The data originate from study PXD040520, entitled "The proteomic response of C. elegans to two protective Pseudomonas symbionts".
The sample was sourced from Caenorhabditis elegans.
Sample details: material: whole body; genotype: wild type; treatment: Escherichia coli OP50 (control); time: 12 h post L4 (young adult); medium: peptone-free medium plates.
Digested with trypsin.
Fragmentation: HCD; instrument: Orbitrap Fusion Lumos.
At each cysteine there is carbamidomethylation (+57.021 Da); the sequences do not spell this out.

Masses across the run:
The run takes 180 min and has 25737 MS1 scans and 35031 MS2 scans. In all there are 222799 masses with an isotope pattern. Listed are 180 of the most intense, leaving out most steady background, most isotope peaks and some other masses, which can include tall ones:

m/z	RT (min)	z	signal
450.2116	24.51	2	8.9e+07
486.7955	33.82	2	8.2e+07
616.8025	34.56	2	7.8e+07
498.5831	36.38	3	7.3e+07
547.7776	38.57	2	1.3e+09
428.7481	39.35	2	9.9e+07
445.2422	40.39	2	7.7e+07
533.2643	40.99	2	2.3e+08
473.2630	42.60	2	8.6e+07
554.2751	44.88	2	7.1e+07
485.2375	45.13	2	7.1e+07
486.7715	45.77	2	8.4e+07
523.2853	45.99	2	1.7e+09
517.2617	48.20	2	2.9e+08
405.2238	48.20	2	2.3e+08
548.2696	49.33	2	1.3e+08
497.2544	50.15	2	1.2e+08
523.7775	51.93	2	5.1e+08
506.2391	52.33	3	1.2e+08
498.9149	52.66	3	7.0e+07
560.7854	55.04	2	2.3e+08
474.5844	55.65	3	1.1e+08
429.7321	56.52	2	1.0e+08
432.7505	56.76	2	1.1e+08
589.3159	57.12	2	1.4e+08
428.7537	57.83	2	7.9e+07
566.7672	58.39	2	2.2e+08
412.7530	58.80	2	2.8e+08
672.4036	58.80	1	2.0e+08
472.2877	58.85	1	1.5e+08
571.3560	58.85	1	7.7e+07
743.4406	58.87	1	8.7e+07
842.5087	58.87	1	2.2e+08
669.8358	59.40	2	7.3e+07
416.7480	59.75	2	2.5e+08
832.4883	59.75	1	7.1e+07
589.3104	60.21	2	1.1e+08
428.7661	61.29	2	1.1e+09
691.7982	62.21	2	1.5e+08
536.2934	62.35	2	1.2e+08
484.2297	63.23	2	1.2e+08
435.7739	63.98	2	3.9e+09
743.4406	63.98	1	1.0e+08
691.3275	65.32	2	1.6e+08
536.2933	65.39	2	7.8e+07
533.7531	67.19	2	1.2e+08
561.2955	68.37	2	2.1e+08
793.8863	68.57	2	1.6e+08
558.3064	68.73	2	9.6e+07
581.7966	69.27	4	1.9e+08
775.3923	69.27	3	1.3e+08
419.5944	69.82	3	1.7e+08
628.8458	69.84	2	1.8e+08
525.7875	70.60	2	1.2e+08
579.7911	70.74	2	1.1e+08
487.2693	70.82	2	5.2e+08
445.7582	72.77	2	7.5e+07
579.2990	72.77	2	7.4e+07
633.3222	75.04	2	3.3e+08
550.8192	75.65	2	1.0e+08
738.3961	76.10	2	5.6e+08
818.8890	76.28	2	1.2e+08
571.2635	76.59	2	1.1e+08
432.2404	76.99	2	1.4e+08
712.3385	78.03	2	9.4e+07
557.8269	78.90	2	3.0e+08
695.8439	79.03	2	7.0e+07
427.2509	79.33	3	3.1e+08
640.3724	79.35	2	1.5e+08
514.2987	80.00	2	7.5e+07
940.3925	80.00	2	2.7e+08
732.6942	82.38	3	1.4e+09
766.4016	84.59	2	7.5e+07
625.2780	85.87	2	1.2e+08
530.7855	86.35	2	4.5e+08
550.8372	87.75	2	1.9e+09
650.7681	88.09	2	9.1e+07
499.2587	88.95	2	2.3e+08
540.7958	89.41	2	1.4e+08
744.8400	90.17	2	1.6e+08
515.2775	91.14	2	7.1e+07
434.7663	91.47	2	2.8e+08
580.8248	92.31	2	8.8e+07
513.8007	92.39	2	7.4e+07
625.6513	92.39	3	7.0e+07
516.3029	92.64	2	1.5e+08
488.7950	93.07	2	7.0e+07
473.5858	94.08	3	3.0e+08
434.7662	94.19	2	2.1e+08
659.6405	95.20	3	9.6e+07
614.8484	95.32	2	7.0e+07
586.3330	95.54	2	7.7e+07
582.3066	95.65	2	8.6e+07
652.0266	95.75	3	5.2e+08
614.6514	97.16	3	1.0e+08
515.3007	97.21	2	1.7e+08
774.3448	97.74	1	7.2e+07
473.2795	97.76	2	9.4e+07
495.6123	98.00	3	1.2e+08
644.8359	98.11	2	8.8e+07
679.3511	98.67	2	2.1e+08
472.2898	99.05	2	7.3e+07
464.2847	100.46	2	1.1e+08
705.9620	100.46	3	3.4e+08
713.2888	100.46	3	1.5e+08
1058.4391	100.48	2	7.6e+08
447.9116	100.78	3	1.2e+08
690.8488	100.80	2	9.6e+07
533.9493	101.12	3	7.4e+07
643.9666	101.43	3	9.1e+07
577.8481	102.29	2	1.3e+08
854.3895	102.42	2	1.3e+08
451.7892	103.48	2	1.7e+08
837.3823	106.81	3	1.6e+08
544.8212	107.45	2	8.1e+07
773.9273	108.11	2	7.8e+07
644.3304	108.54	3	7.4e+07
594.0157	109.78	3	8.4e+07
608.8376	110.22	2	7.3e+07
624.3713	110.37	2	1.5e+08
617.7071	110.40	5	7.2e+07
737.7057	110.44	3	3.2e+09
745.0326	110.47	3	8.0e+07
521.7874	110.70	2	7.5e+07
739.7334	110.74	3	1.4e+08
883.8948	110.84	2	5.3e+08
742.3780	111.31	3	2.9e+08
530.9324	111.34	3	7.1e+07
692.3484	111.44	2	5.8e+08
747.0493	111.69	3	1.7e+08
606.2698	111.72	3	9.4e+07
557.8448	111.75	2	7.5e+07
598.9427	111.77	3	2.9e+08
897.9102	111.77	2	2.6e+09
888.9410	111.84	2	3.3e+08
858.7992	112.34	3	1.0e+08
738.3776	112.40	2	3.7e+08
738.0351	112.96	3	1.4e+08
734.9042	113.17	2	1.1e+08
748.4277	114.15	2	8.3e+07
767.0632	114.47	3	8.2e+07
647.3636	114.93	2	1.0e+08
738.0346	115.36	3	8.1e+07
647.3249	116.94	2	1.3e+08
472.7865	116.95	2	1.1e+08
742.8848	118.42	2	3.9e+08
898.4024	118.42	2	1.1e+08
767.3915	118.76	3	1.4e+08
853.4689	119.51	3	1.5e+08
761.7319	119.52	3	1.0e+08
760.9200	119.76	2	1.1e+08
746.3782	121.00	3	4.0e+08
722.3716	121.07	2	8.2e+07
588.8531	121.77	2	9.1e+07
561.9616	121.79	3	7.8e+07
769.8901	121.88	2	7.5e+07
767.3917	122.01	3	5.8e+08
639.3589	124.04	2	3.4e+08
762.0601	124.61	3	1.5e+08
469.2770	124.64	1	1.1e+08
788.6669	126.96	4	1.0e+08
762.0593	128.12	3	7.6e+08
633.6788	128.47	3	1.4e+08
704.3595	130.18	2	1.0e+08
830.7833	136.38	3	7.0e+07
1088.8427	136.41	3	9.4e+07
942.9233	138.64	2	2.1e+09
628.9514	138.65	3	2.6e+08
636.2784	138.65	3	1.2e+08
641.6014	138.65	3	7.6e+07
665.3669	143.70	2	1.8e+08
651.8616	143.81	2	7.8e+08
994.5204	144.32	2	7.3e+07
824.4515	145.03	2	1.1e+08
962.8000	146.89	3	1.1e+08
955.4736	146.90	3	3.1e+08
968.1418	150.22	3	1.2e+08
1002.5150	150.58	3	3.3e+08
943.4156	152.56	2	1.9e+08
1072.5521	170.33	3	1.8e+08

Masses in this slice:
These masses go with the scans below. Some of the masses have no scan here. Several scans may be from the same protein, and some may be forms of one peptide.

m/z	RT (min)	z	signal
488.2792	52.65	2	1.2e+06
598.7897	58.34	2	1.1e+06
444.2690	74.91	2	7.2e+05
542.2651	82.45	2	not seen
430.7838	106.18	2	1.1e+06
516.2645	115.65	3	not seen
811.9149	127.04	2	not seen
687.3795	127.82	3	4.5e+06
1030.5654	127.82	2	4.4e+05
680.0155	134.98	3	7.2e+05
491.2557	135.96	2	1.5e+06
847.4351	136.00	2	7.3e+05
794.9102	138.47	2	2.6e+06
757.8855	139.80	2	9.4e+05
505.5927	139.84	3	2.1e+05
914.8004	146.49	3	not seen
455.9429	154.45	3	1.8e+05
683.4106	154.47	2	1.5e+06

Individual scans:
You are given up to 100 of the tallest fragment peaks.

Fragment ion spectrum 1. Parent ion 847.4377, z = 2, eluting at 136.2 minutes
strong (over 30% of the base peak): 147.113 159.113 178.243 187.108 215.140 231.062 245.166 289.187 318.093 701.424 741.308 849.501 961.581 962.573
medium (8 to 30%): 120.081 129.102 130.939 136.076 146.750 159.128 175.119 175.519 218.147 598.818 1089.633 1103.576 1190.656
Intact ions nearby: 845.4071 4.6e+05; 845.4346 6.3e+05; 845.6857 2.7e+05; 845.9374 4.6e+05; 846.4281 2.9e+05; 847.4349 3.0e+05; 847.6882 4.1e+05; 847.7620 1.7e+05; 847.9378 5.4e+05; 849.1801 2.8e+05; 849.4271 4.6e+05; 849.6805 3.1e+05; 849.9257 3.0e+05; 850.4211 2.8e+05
Explained peaks: 147.113 = y1 | 218.147 = y2 | 289.187 = y3 | 701.424 = y7 | 961.581 = y9 | 1089.633 = y10 | 187.108 = b2 | 129.102 = y1-H2O | 159.113 = a2 | 231.062 = internal DD | 318.093 = internal DDS | 120.081 = imm F
Leading candidate: SVDDSTQLFELAVAAK - almost certain, 99%
Protein: Nuclear pore complex protein Nup98-Nup96 (npp-10, G5EEH9)

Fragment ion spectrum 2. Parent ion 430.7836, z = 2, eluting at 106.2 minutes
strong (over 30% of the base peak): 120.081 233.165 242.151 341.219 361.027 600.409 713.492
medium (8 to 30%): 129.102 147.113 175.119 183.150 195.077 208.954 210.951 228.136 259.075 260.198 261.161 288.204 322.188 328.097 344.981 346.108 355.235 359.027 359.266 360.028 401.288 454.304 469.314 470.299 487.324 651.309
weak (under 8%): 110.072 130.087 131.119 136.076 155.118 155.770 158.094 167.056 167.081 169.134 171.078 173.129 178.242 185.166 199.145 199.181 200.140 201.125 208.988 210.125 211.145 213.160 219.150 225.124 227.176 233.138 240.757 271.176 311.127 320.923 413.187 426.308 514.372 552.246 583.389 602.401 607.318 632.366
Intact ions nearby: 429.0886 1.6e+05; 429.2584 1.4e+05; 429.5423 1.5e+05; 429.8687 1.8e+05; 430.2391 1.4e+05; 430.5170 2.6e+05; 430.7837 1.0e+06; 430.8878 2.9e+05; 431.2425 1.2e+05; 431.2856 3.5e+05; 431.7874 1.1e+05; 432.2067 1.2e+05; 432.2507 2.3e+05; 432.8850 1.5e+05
Explained peaks: 147.113 = y1 | 260.198 = y2 | 359.266 = y3 | 487.324 = y4 | 600.409 = y5 | 713.492 = y6 | 261.161 = b2 | 129.102 = y1-H2O | 130.087 = y1-NH3 | 469.314 = y4-H2O | 470.299 = y4-NH3 | 583.389 = y5-NH3 | 233.165 = a2 | 185.166 = internal VI-CO | 199.181 = internal LI-CO | 200.140 = internal QV-CO | 213.160 = internal VI | 227.176 = internal LI | 228.136 = internal QV | 242.151 = internal IQ | 341.219 = internal IQV | 355.235 = internal LIQ | 454.304 = internal LIQV | 120.081 = imm F
Leading candidate: FLIQVIK - almost certain, 99%
Protein: EF-hand domain-containing protein (CELE_T03F1.11, P91423)

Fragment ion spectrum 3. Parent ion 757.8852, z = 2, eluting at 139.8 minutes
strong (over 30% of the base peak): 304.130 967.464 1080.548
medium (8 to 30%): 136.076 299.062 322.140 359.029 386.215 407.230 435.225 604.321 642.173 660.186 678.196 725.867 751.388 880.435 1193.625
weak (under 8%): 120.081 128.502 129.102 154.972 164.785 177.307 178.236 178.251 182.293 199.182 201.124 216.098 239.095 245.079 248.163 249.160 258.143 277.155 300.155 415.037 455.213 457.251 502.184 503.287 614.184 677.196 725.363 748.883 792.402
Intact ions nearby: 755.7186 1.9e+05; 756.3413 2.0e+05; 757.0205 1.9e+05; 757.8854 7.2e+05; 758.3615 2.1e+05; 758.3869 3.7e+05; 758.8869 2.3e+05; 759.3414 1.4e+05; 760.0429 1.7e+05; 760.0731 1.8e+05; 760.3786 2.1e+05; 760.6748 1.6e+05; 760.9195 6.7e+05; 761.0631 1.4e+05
Explained peaks: 386.215 = y4 | 457.251 = y5 | 604.321 = y6 | 751.388 = y7 | 880.435 = y8 | 967.464 = y9 | 1080.548 = y10 | 1193.625 = y11 | 322.140 = b3 | 435.225 = b4 | 304.130 = b3-H2O | 407.230 = a4 | 748.883 = p-H2O++ | 201.124 = internal IS | 249.160 = internal YL-CO | 277.155 = internal YL | 120.081 = imm F | 136.076 = imm Y
Leading candidate: ASYLISEFFAGGPR - almost certain, 99%
Protein: Uncharacterized protein (CELE_K03B8.6, Q21182)

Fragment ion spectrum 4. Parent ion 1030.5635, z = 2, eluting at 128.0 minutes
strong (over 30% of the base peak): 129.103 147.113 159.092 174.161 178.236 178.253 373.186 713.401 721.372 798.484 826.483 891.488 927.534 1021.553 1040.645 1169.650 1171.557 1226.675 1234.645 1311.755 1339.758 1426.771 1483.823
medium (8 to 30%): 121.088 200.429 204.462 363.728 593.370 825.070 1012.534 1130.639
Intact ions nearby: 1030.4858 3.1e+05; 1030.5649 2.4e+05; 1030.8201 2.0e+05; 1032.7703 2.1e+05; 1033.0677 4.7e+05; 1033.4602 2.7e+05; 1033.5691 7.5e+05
Explained peaks: 147.113 = y1 | 721.372 = y7 | 891.488 = y9 | 1234.645 = y12 | 373.186 = b3 | 713.401 = b6 | 826.483 = b7 | 927.534 = b8 | 1169.650 = b10 | 1226.675 = b11 | 1339.758 = b12 | 1426.771 = b13 | 1483.823 = b14 | 129.103 = y1-H2O | 798.484 = a7 | 1021.553 = p-H2O++
Leading candidate: RTDNLIITLEGISGSETIK - almost certain, 99%
Protein: Probable very-long-chain enoyl-CoA reductase art-1 (art-1, Q9N5Y2)

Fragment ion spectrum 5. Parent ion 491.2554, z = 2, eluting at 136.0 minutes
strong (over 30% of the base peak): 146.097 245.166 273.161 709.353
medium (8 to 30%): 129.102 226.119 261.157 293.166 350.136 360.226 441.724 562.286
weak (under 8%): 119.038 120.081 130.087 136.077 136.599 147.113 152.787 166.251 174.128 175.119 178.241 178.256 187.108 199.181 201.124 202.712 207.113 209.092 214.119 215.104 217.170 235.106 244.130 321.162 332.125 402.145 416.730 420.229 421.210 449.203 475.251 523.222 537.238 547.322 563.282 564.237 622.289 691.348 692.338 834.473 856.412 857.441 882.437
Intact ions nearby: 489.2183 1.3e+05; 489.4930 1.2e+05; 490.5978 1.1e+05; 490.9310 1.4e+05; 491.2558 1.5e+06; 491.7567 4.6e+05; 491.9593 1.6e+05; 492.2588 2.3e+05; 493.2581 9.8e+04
Explained peaks: no assignments
Leading candidate: unassigned

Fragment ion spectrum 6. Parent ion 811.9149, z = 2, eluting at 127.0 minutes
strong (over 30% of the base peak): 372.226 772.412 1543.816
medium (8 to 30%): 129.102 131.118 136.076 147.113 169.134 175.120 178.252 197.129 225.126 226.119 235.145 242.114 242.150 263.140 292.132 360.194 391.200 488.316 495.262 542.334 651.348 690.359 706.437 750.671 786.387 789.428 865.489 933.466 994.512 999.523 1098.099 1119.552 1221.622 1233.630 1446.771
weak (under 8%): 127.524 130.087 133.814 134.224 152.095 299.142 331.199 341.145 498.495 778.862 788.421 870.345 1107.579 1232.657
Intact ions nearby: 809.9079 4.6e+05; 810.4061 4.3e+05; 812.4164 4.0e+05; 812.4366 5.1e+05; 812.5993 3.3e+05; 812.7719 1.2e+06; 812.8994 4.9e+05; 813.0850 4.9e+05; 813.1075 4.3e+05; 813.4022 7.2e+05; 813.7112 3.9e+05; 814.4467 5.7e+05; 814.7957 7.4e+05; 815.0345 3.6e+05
Explained peaks: 147.113 = y1 | 372.226 = y3 | 542.334 = y5 | 933.466 = y8 | 1119.552 = y9 | 263.140 = b2 | 391.200 = b3 | 690.359 = b5 | 129.102 = y1-H2O | 130.087 = y1-NH3 | 235.145 = a2 | 136.076 = imm Y
Leading candidate: VYQIWFEDGLPQK - almost certain, 99%
Protein: Uncharacterized protein (CELE_K03B8.6, Q21182)

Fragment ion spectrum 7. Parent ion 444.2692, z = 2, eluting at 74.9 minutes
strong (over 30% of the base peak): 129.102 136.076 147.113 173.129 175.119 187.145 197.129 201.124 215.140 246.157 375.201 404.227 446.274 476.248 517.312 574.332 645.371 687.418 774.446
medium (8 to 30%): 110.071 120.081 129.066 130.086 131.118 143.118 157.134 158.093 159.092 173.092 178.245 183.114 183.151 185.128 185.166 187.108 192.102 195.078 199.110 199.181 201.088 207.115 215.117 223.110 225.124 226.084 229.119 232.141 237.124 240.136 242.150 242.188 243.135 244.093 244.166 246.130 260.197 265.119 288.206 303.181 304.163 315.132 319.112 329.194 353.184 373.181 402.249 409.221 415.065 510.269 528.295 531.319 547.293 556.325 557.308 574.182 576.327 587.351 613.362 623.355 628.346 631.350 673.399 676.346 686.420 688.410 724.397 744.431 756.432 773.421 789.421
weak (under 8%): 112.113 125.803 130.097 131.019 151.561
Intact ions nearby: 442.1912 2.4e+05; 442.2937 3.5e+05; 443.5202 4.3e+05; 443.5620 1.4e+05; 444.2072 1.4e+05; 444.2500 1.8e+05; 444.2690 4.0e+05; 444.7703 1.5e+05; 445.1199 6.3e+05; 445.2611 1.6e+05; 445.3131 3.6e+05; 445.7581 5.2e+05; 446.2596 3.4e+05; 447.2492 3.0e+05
Explained peaks: 175.119 = y1 | 232.141 = y2 | 446.274 = y4 | 574.332 = y5 | 687.418 = y6 | 774.446 = y7 | 201.124 = b2 | 158.093 = y1-NH3 | 215.117 = y2-NH3 | 556.325 = y5-H2O | 557.308 = y5-NH3 | 756.432 = y7-H2O | 183.114 = b2-H2O | 173.129 = a2
Leading candidate: LSLQTIGR - almost certain, 99%
Protein: Nuclear pore complex protein Nup98-Nup96 (npp-10, G5EEH9)

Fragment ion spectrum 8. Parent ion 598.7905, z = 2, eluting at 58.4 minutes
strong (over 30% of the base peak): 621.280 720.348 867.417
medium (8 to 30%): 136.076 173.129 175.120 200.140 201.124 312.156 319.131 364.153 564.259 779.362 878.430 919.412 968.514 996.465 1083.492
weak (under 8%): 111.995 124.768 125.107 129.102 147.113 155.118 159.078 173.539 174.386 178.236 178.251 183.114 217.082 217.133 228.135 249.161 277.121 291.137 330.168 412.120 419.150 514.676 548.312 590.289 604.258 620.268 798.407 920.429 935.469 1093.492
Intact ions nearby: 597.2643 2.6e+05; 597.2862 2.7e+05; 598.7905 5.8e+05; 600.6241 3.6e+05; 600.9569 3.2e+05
Explained peaks: 175.120 = y1 | 564.259 = y4 | 621.280 = y5 | 720.348 = y6 | 867.417 = y7 | 996.465 = y8 | 1083.492 = y9 | 201.124 = b2 | 330.168 = b3 | 604.258 = y5-NH3 | 183.114 = b2-H2O | 312.156 = b3-H2O | 173.129 = a2 | 217.082 = internal SE | 277.121 = internal EF | 364.153 = internal SEF
Leading candidate: LSEFVGCQTR - almost certain, 99%
Protein: Uncharacterized protein (CELE_K03B8.6, Q21182)

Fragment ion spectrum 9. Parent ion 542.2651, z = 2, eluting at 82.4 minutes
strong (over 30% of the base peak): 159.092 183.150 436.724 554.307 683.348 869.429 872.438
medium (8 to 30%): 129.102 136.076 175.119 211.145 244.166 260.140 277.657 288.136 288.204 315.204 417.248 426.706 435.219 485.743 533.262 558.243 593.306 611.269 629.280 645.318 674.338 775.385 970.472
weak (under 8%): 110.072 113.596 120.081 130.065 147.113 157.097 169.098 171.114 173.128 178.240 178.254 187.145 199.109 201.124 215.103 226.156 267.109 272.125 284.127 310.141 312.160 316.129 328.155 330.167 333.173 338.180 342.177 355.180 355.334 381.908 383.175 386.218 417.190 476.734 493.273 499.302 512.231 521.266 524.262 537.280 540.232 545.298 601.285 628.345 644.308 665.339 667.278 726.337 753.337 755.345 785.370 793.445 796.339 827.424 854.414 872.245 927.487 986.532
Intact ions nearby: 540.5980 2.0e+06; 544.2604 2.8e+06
Explained peaks: 175.119 = y1 | 288.204 = y2 | 417.248 = y3 | 554.307 = y4 | 277.657 = y4++ | 683.348 = y5 | 342.177 = y5++ | 869.429 = y6 | 435.219 = y6++ | 970.472 = y7 | 485.743 = y7++ | 215.103 = b2 | 537.280 = y4-NH3 | 665.339 = y5-H2O | 333.173 = y5-H2O++ | 426.706 = y6-NH3++ | 476.734 = y7-H2O++ | 383.175 = b3-H2O | 533.262 = p-H2O++ | 110.072 = imm H | 159.092 = imm W
Leading candidate: (ac)-ATWEHELR - almost certain, 99%
Protein: EF-hand domain-containing protein (CELE_T03F1.11, P91423)

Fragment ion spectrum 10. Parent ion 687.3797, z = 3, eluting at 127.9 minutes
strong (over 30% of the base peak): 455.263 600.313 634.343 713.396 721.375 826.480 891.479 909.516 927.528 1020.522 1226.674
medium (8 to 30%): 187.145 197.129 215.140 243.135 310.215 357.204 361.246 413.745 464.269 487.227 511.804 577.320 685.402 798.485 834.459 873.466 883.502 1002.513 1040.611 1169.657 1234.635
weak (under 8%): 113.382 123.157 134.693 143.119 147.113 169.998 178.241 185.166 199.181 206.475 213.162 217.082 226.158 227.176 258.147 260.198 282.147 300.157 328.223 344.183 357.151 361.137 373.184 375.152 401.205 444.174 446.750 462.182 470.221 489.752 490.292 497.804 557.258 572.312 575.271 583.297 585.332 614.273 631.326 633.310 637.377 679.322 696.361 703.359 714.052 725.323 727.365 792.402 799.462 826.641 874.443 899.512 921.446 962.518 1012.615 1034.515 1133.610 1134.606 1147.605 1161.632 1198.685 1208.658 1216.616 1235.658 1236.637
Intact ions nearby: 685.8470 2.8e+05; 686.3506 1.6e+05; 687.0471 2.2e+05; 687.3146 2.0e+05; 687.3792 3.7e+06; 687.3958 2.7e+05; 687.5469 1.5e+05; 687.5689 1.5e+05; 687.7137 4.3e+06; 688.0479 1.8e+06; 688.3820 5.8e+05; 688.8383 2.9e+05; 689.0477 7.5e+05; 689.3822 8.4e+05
The same neutral mass as scan 4, in a different charge state and at about the same time. The peaks in common include that scan's b6, b7, b8, b10, b11, y1, y7 and y9.
Explained peaks: 147.113 = y1 | 260.198 = y2 | 361.246 = y3 | 490.292 = y4 | 577.320 = y5 | 634.343 = y6 | 721.375 = y7 | 834.459 = y8 | 891.479 = y9 | 1020.522 = y10 | 1133.610 = y11 | 373.184 = b3 | 487.227 = b4 | 600.313 = b5 | 713.396 = b6 | 357.204 = b6++ | 826.480 = b7 | 413.745 = b7++ | 927.528 = b8 | 464.269 = b8++ | 1040.611 = b9 | 1169.657 = b10 | 585.332 = b10++ | 1226.674 = b11 | 703.359 = y7-H2O | 873.466 = y9-H2O | 1002.513 = y10-H2O | 909.516 = b8-H2O | 455.263 = b8-H2O++ | 511.804 = b9-H2O++ | 1208.658 = b11-H2O | 685.402 = a6 | 798.485 = a7 | 1012.615 = a9 | 1198.685 = a11 | 187.145 = internal IT-CO | 197.129 = internal IT-H2O | 199.181 = internal LI-CO | 215.140 = internal IT | 217.082 = internal TD | 227.176 = internal LI | 243.135 = internal LE | 258.147 = internal GIS | 282.147 = internal LEG-H2O | 300.157 = internal LEG | 310.215 = internal IIT-H2O | 328.223 = internal IIT | 344.183 = internal TLE | 361.137 = internal SGSE | 375.152 = internal GSET | 401.205 = internal TLEG | 1134.606 = y11 isotope
Leading candidate: RTDNLIITLEGISGSETIK - almost certain, 99%
Protein: Probable very-long-chain enoyl-CoA reductase art-1 (art-1, Q9N5Y2)

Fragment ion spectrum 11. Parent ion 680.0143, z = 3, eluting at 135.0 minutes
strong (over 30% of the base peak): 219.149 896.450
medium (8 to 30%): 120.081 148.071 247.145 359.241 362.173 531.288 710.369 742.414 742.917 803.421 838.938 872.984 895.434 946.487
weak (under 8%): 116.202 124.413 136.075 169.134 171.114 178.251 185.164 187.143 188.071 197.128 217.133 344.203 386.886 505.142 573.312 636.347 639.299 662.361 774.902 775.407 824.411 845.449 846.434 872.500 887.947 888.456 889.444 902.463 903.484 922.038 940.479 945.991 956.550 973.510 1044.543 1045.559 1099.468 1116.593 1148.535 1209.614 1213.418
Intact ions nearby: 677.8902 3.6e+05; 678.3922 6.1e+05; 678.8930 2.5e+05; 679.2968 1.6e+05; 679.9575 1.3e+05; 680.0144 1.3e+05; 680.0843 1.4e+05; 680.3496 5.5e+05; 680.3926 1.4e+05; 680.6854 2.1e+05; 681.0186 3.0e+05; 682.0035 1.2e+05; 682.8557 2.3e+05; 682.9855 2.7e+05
Explained peaks: no assignments
Leading candidate: no reliable match

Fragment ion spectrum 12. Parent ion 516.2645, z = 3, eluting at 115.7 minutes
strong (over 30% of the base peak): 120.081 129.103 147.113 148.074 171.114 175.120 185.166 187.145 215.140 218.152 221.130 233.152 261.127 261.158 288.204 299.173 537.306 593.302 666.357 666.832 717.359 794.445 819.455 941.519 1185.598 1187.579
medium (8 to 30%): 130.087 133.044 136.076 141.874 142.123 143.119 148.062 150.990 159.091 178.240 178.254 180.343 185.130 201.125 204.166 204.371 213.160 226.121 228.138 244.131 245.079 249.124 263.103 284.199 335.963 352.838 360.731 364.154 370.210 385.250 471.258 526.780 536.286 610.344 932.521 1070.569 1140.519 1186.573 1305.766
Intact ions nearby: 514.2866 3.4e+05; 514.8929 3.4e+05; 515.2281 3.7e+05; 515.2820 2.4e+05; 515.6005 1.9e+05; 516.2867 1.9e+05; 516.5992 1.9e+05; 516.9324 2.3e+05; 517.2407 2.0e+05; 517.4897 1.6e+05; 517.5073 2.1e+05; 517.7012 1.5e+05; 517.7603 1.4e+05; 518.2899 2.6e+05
Explained peaks: 147.113 = y1 | 261.158 = y2 | 537.306 = y4 | 666.357 = y5 | 794.445 = y6 | 941.519 = y7 | 471.258 = y7++ | 1070.569 = y8 | 1185.598 = y9 | 593.302 = y9++ | 666.832 = y10++ | 717.359 = y11++ | 215.140 = b2 | 129.103 = y1-H2O | 130.087 = y1-NH3 | 244.131 = y2-NH3 | 526.780 = y8-H2O++ | 187.145 = a2 | 364.154 = internal TFD | 120.081 = imm F | 136.076 = imm Y
Leading candidate: ITFDEFKEYINK - almost certain, 99%
Protein: EF-hand domain-containing protein (CELE_T03F1.11, P91423)

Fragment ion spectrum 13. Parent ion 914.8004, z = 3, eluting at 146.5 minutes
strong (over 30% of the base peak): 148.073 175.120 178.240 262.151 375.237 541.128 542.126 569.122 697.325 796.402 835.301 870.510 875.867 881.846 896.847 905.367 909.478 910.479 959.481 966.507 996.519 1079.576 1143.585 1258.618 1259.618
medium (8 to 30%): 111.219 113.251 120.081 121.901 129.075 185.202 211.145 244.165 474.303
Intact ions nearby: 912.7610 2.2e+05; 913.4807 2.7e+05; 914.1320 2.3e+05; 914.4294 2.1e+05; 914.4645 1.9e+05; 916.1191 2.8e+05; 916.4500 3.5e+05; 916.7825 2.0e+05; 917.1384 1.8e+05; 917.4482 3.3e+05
Explained peaks: 244.165 = y2 | 697.325 = y7 | 796.402 = y8 | 909.478 = y9 | 966.507 = y10 | 1079.576 = y11 | 996.519 = y20-NH3++ | 910.479 = y9 isotope
Leading candidate: QM(ox)EQAGAILTTSEATILGLVGGSDHPK selected as M+2 - about even, 60%
Protein: Isochorismatase domain-containing protein 1 (marb-1, Q20062), if the peptide is right

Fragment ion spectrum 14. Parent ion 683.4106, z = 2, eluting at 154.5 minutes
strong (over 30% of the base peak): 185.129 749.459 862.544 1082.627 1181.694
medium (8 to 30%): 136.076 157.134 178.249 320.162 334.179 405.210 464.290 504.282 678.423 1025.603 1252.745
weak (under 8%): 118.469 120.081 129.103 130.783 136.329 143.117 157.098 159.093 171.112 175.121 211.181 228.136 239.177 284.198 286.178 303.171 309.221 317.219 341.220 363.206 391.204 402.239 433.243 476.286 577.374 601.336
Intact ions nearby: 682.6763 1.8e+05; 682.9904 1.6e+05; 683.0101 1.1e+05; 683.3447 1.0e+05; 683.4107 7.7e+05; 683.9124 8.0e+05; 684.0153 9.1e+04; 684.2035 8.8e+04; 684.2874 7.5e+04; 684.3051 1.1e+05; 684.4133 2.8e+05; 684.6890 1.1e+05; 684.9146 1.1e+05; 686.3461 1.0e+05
Explained peaks: 317.219 = y3 | 464.290 = y4 | 577.374 = y5 | 678.423 = y6 | 749.459 = y7 | 862.544 = y8 | 1025.603 = y9 | 1082.627 = y10 | 1181.694 = y11 | 1252.745 = y12 | 185.129 = b2 | 284.198 = b3 | 341.220 = b4 | 504.282 = b5 | 129.103 = y1-H2O | 157.134 = a2 | 476.286 = a5 | 143.117 = internal AV-CO | 157.098 = internal VG | 171.112 = internal AV | 228.136 = internal AVG | 286.178 = internal IAT | 320.162 = internal VGY | 334.179 = internal GYI | 433.243 = internal VGYI | 120.081 = imm F | 136.076 = imm Y
Leading candidate: LAVGYIATIFGLK - almost certain, 99%
Protein: Long chain fatty acid elongase 5 (elo-5, Q20300)

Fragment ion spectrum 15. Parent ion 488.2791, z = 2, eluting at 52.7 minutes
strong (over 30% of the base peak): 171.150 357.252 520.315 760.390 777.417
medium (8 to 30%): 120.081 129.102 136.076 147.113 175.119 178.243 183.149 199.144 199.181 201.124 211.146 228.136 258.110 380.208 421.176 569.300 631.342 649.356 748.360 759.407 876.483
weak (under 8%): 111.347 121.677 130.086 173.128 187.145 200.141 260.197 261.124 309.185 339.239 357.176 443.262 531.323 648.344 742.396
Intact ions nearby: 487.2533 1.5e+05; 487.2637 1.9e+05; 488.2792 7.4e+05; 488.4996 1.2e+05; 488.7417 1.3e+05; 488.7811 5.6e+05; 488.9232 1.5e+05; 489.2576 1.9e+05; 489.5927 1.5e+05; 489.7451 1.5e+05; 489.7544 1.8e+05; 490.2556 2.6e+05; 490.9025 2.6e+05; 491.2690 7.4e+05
Explained peaks: 147.113 = y1 | 260.197 = y2 | 357.252 = y3 | 520.315 = y4 | 649.356 = y5 | 777.417 = y6 | 876.483 = y7 | 199.144 = b2 | 129.102 = y1-H2O | 130.086 = y1-NH3 | 339.239 = y3-H2O | 631.342 = y5-H2O | 759.407 = y6-H2O | 760.390 = y6-NH3 | 380.208 = y6-H2O++ | 171.150 = a2 | 183.149 = internal PL-CO | 200.141 = internal VQ-CO | 211.146 = internal PL | 228.136 = internal VQ | 258.110 = internal QE | 261.124 = internal YP | 357.176 = internal VQE | 136.076 = imm Y
Leading candidate: VVQEYPLK - almost certain, 99%
Protein: Uncharacterized protein (CELE_K03B8.6, Q21182)

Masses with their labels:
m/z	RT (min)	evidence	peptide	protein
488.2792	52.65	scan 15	VVQEYPLK	Uncharacterized protein (Q21182)
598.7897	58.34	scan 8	LSEFVGCQTR	Uncharacterized protein (Q21182)
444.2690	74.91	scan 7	LSLQTIGR	npp-10
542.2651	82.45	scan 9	(ac)-ATWEHELR	EF-hand domain-containing protein (P91423)
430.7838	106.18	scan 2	FLIQVIK	EF-hand domain-containing protein (P91423)
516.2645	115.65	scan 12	ITFDEFKEYINK	EF-hand domain-containing protein (P91423)
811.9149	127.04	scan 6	VYQIWFEDGLPQK	Uncharacterized protein (Q21182)
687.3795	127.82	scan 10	RTDNLIITLEGISGSETIK	art-1
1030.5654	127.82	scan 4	RTDNLIITLEGISGSETIK	art-1
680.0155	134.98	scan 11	unassigned	-
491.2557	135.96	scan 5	unassigned	-
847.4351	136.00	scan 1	SVDDSTQLFELAVAAK	npp-10
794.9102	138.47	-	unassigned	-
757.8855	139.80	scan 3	ASYLISEFFAGGPR	Uncharacterized protein (Q21182)
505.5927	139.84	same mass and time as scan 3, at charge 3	ASYLISEFFAGGPR	Uncharacterized protein (Q21182)
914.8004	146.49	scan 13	QM(ox)EQAGAILTTSEATILGLVGGSDHPK selected as M+2 (uncertain)	marb-1, if the peptide is right
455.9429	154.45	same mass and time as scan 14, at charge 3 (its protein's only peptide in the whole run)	LAVGYIATIFGLK	elo-5 (rests on one peptide)
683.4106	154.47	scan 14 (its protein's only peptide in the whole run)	LAVGYIATIFGLK	elo-5 (rests on one peptide)

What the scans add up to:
- Scans 1 and 7: 2 peptides of Nuclear pore complex protein Nup98-Nup96 (npp-10, G5EEH9). These scans cover residues 1519-1534 and 1627-1634 of its 1678 residues.
- Scans 2, 9 and 12: 3 peptides of EF-hand domain-containing protein (CELE_T03F1.11, P91423). These scans cover residues 2-9, 51-57 and 67-78 of its 81 residues.
- Scans 3, 6, 8 and 15: 4 peptides of Uncharacterized protein (CELE_K03B8.6, Q21182). These scans cover residues 159-185 and 314-331 of its 331 residues.